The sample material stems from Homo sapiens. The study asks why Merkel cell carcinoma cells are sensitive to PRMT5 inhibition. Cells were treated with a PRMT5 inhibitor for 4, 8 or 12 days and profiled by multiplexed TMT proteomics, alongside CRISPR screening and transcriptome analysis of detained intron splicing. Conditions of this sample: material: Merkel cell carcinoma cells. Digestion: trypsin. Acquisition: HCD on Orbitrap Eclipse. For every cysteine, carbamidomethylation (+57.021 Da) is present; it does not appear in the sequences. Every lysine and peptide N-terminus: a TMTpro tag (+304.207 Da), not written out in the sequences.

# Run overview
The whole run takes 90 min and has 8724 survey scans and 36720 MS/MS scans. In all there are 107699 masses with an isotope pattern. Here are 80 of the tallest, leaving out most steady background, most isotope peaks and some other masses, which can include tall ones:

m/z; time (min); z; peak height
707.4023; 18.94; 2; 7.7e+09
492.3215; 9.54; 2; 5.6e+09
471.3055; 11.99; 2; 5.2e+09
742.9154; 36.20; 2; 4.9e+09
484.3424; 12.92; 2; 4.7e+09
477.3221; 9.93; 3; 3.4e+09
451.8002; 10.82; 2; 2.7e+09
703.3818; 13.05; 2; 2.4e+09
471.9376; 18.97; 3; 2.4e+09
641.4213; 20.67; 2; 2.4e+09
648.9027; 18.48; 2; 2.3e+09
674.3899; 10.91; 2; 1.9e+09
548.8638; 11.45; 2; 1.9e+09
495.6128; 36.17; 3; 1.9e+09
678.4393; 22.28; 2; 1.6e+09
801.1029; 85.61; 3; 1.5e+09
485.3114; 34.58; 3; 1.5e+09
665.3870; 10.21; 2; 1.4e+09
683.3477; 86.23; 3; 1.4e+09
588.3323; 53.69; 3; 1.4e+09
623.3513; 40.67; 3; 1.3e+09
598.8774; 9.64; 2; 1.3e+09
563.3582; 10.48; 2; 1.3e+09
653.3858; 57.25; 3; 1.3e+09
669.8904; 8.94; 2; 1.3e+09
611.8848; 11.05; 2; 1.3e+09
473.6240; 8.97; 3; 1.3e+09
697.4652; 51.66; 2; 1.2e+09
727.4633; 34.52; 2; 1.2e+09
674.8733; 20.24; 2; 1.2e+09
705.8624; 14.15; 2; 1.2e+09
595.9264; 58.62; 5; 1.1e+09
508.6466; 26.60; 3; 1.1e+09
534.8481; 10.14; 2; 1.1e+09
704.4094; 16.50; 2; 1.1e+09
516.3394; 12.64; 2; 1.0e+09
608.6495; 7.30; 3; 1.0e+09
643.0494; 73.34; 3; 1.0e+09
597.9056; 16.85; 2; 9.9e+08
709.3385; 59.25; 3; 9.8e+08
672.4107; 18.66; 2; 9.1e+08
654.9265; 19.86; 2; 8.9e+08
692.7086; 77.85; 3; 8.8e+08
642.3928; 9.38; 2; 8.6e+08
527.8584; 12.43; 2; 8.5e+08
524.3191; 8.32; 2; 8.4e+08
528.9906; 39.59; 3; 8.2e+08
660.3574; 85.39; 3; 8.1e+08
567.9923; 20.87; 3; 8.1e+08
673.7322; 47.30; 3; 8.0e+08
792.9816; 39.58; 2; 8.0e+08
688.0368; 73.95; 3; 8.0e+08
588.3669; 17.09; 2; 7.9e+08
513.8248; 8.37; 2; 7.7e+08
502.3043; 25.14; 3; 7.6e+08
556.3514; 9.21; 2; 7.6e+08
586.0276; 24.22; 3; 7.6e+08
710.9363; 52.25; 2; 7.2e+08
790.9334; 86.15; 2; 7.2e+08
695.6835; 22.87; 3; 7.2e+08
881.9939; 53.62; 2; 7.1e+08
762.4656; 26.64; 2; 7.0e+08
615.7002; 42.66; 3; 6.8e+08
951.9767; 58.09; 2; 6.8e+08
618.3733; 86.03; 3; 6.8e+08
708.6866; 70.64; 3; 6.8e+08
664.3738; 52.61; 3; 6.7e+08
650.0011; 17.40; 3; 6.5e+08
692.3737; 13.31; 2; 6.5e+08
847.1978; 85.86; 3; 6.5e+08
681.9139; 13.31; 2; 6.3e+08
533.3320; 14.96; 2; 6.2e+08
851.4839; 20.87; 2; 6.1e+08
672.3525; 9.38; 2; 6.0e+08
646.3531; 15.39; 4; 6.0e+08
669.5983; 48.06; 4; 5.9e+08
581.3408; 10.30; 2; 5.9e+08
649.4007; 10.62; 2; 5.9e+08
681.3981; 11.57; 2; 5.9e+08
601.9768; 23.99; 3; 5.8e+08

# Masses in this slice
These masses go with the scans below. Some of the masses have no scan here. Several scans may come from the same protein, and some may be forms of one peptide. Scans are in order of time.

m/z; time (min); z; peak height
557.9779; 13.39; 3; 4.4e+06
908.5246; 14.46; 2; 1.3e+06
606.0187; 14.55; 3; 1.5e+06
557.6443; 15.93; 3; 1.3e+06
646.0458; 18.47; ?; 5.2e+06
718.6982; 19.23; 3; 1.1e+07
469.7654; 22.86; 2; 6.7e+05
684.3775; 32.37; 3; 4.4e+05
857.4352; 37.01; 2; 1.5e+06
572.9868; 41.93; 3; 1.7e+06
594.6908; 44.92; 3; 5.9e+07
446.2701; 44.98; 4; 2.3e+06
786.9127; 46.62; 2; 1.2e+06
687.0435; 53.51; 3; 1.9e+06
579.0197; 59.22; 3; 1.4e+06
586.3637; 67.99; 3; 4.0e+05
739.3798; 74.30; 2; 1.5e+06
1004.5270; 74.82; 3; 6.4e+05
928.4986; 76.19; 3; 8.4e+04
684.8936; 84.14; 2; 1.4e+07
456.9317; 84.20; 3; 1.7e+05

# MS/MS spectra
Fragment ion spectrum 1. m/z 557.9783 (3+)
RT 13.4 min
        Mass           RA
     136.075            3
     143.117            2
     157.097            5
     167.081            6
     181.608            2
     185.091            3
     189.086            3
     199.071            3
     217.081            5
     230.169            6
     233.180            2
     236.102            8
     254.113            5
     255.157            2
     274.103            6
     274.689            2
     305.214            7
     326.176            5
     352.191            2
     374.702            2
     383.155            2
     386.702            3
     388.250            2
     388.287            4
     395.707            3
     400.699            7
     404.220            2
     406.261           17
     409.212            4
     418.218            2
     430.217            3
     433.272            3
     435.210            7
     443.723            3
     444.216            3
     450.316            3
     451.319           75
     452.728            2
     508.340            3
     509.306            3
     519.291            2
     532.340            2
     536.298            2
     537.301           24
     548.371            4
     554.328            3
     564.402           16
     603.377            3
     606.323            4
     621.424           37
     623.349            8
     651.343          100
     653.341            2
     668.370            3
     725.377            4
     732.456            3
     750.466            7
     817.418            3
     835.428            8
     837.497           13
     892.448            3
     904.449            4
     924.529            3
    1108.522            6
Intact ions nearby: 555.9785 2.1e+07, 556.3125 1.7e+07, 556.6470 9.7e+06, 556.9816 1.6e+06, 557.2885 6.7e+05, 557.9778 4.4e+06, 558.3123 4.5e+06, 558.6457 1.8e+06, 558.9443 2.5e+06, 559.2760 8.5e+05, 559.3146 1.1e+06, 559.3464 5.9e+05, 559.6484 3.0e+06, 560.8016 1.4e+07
Assignment: no reliable match

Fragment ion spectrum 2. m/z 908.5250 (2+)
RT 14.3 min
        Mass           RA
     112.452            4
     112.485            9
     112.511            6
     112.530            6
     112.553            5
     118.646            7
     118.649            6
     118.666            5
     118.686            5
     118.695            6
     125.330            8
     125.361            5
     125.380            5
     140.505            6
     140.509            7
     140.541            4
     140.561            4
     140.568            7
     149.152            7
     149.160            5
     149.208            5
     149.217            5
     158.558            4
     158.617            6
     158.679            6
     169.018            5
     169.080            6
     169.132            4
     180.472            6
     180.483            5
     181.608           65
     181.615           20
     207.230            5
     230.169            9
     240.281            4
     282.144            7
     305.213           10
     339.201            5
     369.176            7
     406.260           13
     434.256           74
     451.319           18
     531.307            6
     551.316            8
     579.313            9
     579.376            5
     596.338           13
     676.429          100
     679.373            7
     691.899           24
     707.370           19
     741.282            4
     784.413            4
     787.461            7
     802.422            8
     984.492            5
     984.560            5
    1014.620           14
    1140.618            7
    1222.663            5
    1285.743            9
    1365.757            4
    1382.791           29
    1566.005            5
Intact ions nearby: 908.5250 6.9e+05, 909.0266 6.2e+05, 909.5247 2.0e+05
Assignment: EPPSSPLQPQK, 99%
Protein: La-related protein 4B (LARP4B, Q92615)
Peak annotations: 282.144 is int PPS; 305.213 is intact tag; 339.201 is int PLQ; 369.176 is int PPSS; 406.260 is a1; 434.256 is b1; 451.319 is y1; 531.307 is b2; 579.313 is int PPSSPL; 579.376 is y2; 676.429 is y3; 691.899 is y10^2+; 784.413 is b5-H2O; 787.461 is y4-NH3; 802.422 is b5; 1014.620 is y6; 1140.618 is b8; 1285.743 is y9; 1382.791 is y10

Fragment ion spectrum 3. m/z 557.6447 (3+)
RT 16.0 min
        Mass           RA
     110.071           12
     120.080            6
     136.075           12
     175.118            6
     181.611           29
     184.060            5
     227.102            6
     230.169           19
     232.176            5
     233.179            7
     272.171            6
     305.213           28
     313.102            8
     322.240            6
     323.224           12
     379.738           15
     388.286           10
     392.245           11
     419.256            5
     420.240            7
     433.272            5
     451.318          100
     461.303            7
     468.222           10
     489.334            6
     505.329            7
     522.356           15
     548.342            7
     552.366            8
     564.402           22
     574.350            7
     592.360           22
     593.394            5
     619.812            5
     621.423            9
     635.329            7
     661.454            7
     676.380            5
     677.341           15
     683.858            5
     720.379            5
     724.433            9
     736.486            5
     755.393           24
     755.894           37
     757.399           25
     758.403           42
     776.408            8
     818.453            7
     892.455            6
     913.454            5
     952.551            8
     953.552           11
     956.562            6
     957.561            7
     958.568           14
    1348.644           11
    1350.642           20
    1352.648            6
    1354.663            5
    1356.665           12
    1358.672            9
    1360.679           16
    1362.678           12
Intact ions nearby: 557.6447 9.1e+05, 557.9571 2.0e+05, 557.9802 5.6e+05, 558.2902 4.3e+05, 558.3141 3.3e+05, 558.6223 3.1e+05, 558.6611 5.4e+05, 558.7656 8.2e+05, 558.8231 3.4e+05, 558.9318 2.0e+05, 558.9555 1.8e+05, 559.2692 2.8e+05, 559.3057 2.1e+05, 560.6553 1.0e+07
Assignment: DGAEVM(ox)SPLK, 98%
Protein: Actin-like protein 6B (ACTL6B, O94805)
Peak annotations: 305.213 is intact tag; 392.245 is a1; 420.240 is b1; 451.318 is y1; 564.402 is y2; 661.454 is y3; 677.341 is b4; 758.403 is b5-H2O; 776.408 is b5

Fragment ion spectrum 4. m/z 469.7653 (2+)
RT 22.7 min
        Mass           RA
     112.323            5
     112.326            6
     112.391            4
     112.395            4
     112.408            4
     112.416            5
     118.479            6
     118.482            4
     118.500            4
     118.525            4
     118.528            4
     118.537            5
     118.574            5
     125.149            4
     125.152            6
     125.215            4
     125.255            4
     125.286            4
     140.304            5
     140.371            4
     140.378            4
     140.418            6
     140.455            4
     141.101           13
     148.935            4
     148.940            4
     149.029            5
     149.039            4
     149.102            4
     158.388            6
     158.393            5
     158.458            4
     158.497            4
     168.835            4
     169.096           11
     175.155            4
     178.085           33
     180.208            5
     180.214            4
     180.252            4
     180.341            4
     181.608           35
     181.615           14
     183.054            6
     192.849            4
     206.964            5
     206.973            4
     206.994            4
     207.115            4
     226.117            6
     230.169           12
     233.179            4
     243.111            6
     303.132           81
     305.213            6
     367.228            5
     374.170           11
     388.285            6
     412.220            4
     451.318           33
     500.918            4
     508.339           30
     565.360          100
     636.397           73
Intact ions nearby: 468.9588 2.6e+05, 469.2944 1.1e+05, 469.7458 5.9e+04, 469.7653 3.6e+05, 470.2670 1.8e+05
Assignment: not identified

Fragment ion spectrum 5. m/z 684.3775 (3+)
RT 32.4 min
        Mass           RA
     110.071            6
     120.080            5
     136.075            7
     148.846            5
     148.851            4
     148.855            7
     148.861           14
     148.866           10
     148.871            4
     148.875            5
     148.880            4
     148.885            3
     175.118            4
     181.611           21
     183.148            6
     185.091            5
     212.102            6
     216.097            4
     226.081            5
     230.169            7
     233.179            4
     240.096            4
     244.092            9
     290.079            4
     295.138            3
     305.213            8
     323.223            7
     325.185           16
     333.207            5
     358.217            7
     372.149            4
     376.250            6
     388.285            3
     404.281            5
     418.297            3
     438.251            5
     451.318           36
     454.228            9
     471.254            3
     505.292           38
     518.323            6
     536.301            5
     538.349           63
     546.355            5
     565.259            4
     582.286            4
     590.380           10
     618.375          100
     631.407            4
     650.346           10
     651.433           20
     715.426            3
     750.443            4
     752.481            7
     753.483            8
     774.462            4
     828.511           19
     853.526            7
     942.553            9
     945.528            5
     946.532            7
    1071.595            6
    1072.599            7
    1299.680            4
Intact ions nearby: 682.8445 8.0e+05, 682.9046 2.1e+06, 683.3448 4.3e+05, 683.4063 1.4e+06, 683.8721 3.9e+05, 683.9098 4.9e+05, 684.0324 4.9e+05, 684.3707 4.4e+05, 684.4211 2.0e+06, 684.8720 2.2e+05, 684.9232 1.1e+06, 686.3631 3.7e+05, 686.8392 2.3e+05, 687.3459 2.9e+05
Assignment: unidentified
Seems to contain ions of: AEIPLNEQTTLSK [z=3] - 451.318 is y1; 505.292 is b2; 538.349 is y2; 618.375 is b3; 651.433 is y3; 715.426 is b4; 752.481 is y4; 828.511 is b5; 853.526 is y5; 942.553 is b6; 1071.595 is b7

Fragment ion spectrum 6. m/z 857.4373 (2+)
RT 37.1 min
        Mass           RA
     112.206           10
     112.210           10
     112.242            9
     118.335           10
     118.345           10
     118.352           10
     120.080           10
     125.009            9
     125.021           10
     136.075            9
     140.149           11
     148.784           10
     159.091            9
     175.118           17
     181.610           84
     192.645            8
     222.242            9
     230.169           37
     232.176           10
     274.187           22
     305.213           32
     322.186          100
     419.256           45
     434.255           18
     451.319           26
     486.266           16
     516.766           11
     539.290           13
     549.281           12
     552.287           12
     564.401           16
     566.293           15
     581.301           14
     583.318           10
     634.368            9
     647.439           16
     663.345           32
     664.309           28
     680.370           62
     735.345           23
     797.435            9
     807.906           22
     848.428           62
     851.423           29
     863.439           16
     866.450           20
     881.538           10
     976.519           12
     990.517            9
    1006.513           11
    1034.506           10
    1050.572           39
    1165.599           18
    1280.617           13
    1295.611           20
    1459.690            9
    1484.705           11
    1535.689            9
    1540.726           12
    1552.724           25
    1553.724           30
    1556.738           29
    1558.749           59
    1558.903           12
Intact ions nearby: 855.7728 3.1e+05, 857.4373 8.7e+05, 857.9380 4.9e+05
Assignment: EDDALWPPPDRV, 99%
Protein: Protein mago nashi homolog 2 (MAGOHB, Q96A72) (or a close relative)
Peak annotations: 159.091 is immonium W; 274.187 is y2; 305.213 is intact tag; 434.255 is b1; 486.266 is y4; 549.281 is b2; 566.293 is y5-NH3; 583.318 is y5; 663.345 is y6-NH3; 664.309 is b3; 680.370 is y6; 735.345 is b4; 848.428 is b5; 866.450 is y7; 1006.513 is a6; 1034.506 is b6; 1050.572 is y9; 1165.599 is y10; 1280.617 is y11

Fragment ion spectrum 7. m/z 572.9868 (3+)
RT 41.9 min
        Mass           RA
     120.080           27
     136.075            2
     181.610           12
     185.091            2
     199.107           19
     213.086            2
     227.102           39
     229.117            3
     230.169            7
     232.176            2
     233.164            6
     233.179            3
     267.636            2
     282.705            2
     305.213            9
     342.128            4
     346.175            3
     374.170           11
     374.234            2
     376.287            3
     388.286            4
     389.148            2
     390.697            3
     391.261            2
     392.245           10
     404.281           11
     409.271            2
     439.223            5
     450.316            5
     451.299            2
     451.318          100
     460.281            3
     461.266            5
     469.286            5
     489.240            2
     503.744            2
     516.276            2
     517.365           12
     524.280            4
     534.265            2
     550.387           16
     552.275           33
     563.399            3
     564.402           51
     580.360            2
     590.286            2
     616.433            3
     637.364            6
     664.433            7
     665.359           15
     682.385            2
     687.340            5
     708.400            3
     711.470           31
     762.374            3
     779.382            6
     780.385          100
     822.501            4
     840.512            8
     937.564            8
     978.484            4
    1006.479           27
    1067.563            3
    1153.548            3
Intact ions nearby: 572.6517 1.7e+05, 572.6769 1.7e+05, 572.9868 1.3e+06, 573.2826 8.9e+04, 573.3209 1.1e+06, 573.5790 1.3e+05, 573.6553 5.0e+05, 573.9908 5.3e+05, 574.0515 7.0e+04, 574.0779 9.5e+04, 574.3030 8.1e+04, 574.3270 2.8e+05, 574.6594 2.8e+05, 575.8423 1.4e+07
Assignment: SCLDPEFLK, 99%
Protein: Rho guanine nucleotide exchange factor 17 (ARHGEF17, Q96PE2)
Peak annotations: 120.080 is immonium F; 185.091 is int DP-CO; 199.107 is int PE-CO; 213.086 is int DP; 227.102 is int PE; 229.117 is int LD; 282.705 is y2^2+; 305.213 is intact tag; 342.128 is int DPE; 374.170 is int PEF; 389.148 is int CLD; 392.245 is b1; 451.318 is y1; 460.281 is y5-H2O^2+; 469.286 is y5^2+; 524.280 is a2; 534.265 is b2-H2O; 552.275 is b2; 564.402 is y2; 637.364 is a3; 665.359 is b3; 711.470 is y3; 762.374 is b4-H2O; 780.385 is b4; 822.501 is y4-H2O; 840.512 is y4; 937.564 is y5; 978.484 is a6; 1006.479 is b6; 1153.548 is b7

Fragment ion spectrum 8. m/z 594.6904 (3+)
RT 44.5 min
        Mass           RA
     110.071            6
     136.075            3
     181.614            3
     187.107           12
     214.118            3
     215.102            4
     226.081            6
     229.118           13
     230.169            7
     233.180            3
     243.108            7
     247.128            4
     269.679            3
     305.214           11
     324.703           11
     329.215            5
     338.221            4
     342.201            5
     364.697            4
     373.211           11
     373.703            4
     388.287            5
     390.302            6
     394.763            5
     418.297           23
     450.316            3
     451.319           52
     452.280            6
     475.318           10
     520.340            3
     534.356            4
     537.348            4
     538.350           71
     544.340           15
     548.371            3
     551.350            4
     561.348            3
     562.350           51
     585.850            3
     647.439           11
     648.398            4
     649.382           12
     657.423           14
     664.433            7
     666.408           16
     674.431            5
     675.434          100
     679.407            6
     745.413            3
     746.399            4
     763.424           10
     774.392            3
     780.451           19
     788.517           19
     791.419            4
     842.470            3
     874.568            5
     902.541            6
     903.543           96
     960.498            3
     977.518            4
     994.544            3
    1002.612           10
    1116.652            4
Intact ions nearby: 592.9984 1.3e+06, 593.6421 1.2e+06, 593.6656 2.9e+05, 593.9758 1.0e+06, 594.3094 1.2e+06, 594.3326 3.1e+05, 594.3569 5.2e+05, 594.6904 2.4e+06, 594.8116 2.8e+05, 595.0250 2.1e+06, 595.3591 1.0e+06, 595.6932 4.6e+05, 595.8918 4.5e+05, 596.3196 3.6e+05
Assignment: IGSLIDVNQSK, 99%
Protein: Protein mago nashi homolog 2 (MAGOHB, Q96A72) (or a close relative)
Peak annotations: 187.107 is int DV-CO; 214.118 is int VN; 215.102 is int DV; 229.118 is int ID; 243.108 is int NQ; 269.679 is y2^2+; 305.214 is intact tag; 324.703 is y3-H2O^2+; 342.201 is int LID; 390.302 is a1; 418.297 is b1; 451.319 is y1; 475.318 is b2; 520.340 is y2-H2O; 534.356 is a3; 538.350 is y2; 544.340 is b3-H2O; 562.350 is b3; 647.439 is a4; 648.398 is y3-H2O; 649.382 is y3-NH3; 657.423 is b4-H2O; 666.408 is y3; 675.434 is b4; 763.424 is y4-NH3; 780.451 is y4; 788.517 is b5; 903.543 is b6; 977.518 is y6-NH3; 994.544 is y6; 1002.612 is b7; 1116.652 is b8

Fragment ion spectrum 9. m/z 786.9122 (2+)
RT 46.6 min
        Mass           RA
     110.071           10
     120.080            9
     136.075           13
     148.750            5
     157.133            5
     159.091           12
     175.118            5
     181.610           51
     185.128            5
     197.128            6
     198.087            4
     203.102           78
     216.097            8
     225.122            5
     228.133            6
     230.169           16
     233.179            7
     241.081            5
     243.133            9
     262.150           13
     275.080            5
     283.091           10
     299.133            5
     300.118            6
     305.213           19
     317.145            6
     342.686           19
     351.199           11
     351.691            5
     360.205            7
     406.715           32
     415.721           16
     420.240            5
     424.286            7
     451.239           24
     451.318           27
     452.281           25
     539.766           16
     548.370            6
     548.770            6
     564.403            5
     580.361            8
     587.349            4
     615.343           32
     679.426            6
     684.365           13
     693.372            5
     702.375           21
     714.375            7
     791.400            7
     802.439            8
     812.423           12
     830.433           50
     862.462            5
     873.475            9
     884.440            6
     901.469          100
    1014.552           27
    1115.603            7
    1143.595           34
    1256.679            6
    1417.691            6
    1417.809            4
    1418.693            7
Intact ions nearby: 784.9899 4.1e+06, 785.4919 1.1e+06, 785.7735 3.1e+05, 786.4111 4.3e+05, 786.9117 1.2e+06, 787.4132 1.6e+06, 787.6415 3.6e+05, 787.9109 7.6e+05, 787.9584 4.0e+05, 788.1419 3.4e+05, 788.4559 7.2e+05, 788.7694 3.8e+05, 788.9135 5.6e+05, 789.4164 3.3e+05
Assignment: FYSQAIELNPS, 99%
Protein: Serine/threonine-protein phosphatase 5 (PPP5C, P53041)
Peak annotations: 120.080 is immonium F; 136.075 is immonium Y; 157.133 is int AI-CO; 185.128 is int AI; 198.087 is int SQ-H2O; 203.102 is y2; 216.097 is int SQ; 225.122 is int IE-H2O; 228.133 is int LN; 243.133 is int IE; 299.133 is y3-H2O; 300.118 is y3-NH3; 305.213 is intact tag; 317.145 is y3; 424.286 is a1; 452.281 is b1; 587.349 is a2; 615.343 is b2; 684.365 is b3-H2O; 702.375 is b3; 802.439 is a4; 812.423 is b4-H2O; 830.433 is b4; 873.475 is a5; 884.440 is b5-NH3; 901.469 is b5; 1014.552 is b6; 1115.603 is a7; 1143.595 is b7; 1256.679 is b8

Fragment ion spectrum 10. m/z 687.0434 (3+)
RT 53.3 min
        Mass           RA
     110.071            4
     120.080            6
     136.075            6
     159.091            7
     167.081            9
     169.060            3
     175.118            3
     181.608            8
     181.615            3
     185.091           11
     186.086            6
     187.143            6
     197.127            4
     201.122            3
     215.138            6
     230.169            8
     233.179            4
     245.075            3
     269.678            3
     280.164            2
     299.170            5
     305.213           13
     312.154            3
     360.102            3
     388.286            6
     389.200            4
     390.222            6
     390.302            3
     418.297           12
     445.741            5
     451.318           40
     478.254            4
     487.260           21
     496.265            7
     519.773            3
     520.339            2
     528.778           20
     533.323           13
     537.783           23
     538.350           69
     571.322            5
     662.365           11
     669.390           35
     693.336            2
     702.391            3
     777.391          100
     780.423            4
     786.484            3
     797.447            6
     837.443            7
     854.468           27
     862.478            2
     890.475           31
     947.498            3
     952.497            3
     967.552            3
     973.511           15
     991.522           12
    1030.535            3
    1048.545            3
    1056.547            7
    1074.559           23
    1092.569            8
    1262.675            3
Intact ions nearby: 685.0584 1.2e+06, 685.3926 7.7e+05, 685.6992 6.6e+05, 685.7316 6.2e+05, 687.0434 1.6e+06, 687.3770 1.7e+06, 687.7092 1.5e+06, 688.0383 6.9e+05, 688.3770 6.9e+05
Assignment: LDEDLTTLGQMSK, 99%
Protein: Rho guanine nucleotide exchange factor 17 (ARHGEF17, Q96PE2)
Peak annotations: 186.086 is int GQ; 187.143 is int LT-CO; 197.127 is int LT-H2O; 215.138 is int LT; 245.075 is int DE; 269.678 is y2^2+; 299.170 is int LGQ; 305.213 is intact tag; 360.102 is int DED; 390.222 is y4-H2O^2+; 390.302 is a1; 418.297 is b1; 451.318 is y1; 520.339 is y2-H2O; 533.323 is b2; 538.350 is y2; 662.365 is b3; 669.390 is y3; 777.391 is b4; 780.423 is y4-NH3; 797.447 is y4; 837.443 is y5-NH3; 854.468 is y5; 862.478 is a5; 890.475 is b5; 967.552 is y6; 973.511 is b6-H2O; 991.522 is b6; 1074.559 is b7-H2O; 1092.569 is b7; 1262.675 is b9

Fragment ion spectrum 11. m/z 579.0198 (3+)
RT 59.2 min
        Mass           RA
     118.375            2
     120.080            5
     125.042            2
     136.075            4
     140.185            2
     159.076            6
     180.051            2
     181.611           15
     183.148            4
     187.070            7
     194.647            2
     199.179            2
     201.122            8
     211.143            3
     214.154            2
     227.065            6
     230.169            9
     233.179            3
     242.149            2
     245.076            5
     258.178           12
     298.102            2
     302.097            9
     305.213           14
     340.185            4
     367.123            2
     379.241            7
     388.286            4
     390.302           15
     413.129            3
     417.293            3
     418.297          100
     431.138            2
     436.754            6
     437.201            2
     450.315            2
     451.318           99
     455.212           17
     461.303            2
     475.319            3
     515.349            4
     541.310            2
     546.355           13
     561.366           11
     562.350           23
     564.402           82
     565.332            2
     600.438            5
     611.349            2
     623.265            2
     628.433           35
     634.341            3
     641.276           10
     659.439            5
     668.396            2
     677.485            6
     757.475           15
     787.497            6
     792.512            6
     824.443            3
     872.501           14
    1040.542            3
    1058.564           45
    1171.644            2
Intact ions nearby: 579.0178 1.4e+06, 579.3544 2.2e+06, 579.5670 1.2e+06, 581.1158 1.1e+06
Assignment: LPLEDADIIK, 99%
Protein: Rho guanine nucleotide exchange factor 17 (ARHGEF17, Q96PE2)
Peak annotations: 159.076 is int DA-CO; 183.148 is int PL-CO; 187.070 is int DA; 211.143 is int PL; 227.065 is int ED-H2O; 245.076 is int ED; 302.097 is int DAD; 305.213 is intact tag; 340.185 is int PLE; 390.302 is a1; 418.297 is b1; 431.138 is int EDAD; 451.318 is y1; 455.212 is int PLED; 515.349 is b2; 564.402 is y2; 600.438 is a3; 628.433 is b3; 641.276 is int PLEDAD; 677.485 is y3; 757.475 is b4; 792.512 is y4; 872.501 is b5; 1058.564 is b7; 1171.644 is b8

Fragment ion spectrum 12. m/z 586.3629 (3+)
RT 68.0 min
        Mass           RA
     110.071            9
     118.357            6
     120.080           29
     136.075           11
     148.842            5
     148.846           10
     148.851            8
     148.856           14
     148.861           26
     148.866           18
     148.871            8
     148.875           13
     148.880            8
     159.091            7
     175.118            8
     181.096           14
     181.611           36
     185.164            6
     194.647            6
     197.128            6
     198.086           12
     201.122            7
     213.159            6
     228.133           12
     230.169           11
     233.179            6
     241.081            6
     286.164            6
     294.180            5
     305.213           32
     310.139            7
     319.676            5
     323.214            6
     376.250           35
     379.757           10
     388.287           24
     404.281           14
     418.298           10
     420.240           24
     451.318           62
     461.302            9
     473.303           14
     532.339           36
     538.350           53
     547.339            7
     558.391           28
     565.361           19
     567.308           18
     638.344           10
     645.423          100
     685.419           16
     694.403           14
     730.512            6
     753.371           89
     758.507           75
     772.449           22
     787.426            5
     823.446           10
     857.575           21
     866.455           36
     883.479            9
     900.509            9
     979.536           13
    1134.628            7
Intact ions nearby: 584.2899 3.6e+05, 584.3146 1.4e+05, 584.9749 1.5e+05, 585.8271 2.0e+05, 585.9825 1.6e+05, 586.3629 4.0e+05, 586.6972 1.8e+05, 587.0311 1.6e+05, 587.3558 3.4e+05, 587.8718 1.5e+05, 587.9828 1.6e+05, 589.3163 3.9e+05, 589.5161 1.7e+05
Assignment: VGALLVQSFSK, 99%
Protein: Rho guanine nucleotide exchange factor 17 (ARHGEF17, Q96PE2)
Peak annotations: 120.080 is immonium F; 305.213 is intact tag; 404.281 is b1; 451.318 is y1; 461.302 is b2; 532.339 is b3; 538.350 is y2; 645.423 is b4; 685.419 is y3; 730.512 is a5; 758.507 is b5; 772.449 is y4; 857.575 is b6; 883.479 is y5-NH3; 900.509 is y5

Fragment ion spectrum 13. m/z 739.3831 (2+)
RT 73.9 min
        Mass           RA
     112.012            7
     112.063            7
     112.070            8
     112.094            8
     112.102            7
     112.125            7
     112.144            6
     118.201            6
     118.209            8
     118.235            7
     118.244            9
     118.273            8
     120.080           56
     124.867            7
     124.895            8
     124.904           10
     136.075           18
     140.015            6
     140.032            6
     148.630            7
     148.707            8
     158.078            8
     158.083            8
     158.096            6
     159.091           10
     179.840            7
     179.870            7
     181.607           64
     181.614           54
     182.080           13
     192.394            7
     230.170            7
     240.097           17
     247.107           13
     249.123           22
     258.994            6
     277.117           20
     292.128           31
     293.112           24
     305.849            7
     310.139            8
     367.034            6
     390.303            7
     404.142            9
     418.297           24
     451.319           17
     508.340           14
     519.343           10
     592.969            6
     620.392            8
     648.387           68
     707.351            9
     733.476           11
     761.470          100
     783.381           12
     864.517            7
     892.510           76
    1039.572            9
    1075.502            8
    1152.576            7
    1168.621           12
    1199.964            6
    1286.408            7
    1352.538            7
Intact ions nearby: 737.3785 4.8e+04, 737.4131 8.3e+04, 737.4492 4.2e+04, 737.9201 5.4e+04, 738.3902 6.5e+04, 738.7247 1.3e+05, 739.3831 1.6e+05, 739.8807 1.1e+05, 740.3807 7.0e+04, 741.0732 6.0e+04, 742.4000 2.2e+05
Assignment: LTELMFEQY, 99%
Protein: Actin-like protein 6B (ACTL6B, O94805)
Peak annotations: 120.080 is immonium F; 136.075 is immonium Y; 182.080 is y1; 249.123 is int FE-CO; 277.117 is int FE; 292.128 is y2-H2O; 293.112 is y2-NH3; 310.139 is y2; 390.303 is a1; 418.297 is b1; 519.343 is b2; 620.392 is a3; 648.387 is b3; 733.476 is a4; 761.470 is b4; 864.517 is a5; 892.510 is b5; 1039.572 is b6; 1168.621 is b7

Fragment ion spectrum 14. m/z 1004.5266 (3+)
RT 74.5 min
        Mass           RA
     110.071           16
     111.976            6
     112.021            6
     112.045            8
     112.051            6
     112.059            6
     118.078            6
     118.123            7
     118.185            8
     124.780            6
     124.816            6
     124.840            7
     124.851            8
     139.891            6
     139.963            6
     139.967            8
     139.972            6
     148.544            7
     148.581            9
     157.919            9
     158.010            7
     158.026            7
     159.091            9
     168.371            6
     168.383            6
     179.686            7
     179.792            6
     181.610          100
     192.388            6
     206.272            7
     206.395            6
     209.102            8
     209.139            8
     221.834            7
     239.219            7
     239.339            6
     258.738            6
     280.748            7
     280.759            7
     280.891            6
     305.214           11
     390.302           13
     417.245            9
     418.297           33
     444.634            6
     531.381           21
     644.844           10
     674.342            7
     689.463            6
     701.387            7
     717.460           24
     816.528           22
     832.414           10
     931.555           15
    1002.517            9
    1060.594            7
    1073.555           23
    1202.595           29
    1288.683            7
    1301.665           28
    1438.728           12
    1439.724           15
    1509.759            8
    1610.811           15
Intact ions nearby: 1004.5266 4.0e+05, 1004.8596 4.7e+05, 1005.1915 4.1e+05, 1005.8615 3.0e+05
Assignment: ILWVDENNLTAHVEAGITGQELER, 99%
Protein: Alkyldihydroxyacetonephosphate synthase, peroxisomal (AGPS, O00116)
Peak annotations: 110.071 is immonium H; 159.091 is immonium W; 209.102 is int AH; 305.214 is intact tag; 390.302 is a1; 417.245 is y3; 418.297 is b1; 531.381 is b2; 674.342 is y5; 689.463 is a3; 717.460 is b3; 816.528 is b4; 832.414 is y7; 931.555 is b5; 1002.517 is y9; 1060.594 is b6; 1073.555 is y10; 1202.595 is y11; 1288.683 is b8; 1301.665 is y12; 1438.728 is y13; 1439.724 is y13 isotope; 1509.759 is y14; 1610.811 is y15

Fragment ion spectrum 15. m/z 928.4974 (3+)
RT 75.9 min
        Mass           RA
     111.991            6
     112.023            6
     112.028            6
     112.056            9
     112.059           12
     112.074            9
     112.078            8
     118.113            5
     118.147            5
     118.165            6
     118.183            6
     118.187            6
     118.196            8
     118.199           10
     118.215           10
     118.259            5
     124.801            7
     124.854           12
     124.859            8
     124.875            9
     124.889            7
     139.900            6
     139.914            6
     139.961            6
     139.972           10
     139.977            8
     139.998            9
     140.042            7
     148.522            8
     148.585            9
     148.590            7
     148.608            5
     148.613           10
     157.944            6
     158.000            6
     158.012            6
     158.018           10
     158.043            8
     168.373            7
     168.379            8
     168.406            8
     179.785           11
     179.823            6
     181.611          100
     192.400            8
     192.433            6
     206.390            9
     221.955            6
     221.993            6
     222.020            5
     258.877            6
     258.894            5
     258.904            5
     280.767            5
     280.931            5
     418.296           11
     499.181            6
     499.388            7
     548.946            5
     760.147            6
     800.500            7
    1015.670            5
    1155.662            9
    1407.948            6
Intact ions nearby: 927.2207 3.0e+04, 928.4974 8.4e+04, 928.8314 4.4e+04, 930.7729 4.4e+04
Assignment: no reliable match

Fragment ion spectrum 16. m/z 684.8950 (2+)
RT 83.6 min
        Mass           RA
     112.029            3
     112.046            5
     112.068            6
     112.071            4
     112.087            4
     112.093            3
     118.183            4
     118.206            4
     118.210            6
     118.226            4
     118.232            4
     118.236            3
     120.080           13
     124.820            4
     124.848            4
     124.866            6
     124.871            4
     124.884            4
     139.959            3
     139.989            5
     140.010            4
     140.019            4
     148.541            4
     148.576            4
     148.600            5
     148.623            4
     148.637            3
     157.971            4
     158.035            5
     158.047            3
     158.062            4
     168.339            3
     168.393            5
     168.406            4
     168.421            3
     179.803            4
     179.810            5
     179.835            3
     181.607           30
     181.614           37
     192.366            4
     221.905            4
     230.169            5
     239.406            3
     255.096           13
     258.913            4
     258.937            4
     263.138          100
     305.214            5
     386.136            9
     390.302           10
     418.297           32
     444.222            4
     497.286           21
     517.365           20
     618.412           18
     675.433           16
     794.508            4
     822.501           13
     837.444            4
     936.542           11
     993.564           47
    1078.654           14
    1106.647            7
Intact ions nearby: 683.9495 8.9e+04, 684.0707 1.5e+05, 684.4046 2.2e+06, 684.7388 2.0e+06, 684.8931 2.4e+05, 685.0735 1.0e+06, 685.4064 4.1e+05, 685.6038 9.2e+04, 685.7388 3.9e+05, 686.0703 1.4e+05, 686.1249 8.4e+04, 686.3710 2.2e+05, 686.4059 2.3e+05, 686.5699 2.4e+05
Assignment: IVTGFNGIPF, 99%
Protein: Serine/threonine-protein phosphatase 4 regulatory subunit 2 (PPP4R2, Q9NY27)
Peak annotations: 120.080 is immonium F; 263.138 is y2; 305.214 is intact tag; 390.302 is a1; 418.297 is b1; 517.365 is b2; 618.412 is b3; 675.433 is b4; 794.508 is a5; 822.501 is b5; 936.542 is b6; 993.564 is b7; 1078.654 is a8; 1106.647 is b8

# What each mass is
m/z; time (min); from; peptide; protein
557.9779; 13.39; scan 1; unlabelled; -
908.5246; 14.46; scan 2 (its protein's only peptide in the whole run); EPPSSPLQPQK; LARP4B (rests on one peptide)
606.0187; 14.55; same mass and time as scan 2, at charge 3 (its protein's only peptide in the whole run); EPPSSPLQPQK; LARP4B (rests on one peptide)
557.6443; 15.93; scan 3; DGAEVM(ox)SPLK; ACTL6B
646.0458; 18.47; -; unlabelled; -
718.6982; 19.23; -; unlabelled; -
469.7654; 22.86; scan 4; unlabelled; -
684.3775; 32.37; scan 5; unlabelled; -
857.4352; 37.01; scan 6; EDDALWPPPDRV; MAGOHB (or a close relative)
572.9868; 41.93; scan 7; SCLDPEFLK; ARHGEF17
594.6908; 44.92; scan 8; IGSLIDVNQSK; MAGOHB (or a close relative)
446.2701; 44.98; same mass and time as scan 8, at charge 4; IGSLIDVNQSK; MAGOHB (or a close relative)
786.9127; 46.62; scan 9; FYSQAIELNPS; PPP5C
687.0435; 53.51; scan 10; LDEDLTTLGQMSK; ARHGEF17
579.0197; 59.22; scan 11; LPLEDADIIK; ARHGEF17
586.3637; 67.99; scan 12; VGALLVQSFSK; ARHGEF17
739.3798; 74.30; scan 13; LTELMFEQY; ACTL6B
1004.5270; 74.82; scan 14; ILWVDENNLTAHVEAGITGQELER; AGPS
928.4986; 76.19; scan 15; unlabelled; -
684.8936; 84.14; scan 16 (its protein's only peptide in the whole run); IVTGFNGIPF; PPP4R2 (rests on one peptide)
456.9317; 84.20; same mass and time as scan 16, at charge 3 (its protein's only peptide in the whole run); IVTGFNGIPF; PPP4R2 (rests on one peptide)

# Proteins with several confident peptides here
- Scans 3 and 13: 2 peptides of Actin-like protein 6B (ACTL6B, O94805). These scans cover residues 77-86 and 133-141 of its 426 residues.
- Scans 6 and 8: 2 peptides of Protein mago nashi homolog 2 (MAGOHB, Q96A72). These scans cover residues 74-85 and 106-116 of its 148 residues. Each could also come from a close relative.
- Scans 7, 10, 11 and 12: 4 peptides of Rho guanine nucleotide exchange factor 17 (ARHGEF17, Q96PE2). These scans cover residues 1144-1154, 1353-1362, 1380-1392 and 1478-1486 of its 2063 residues.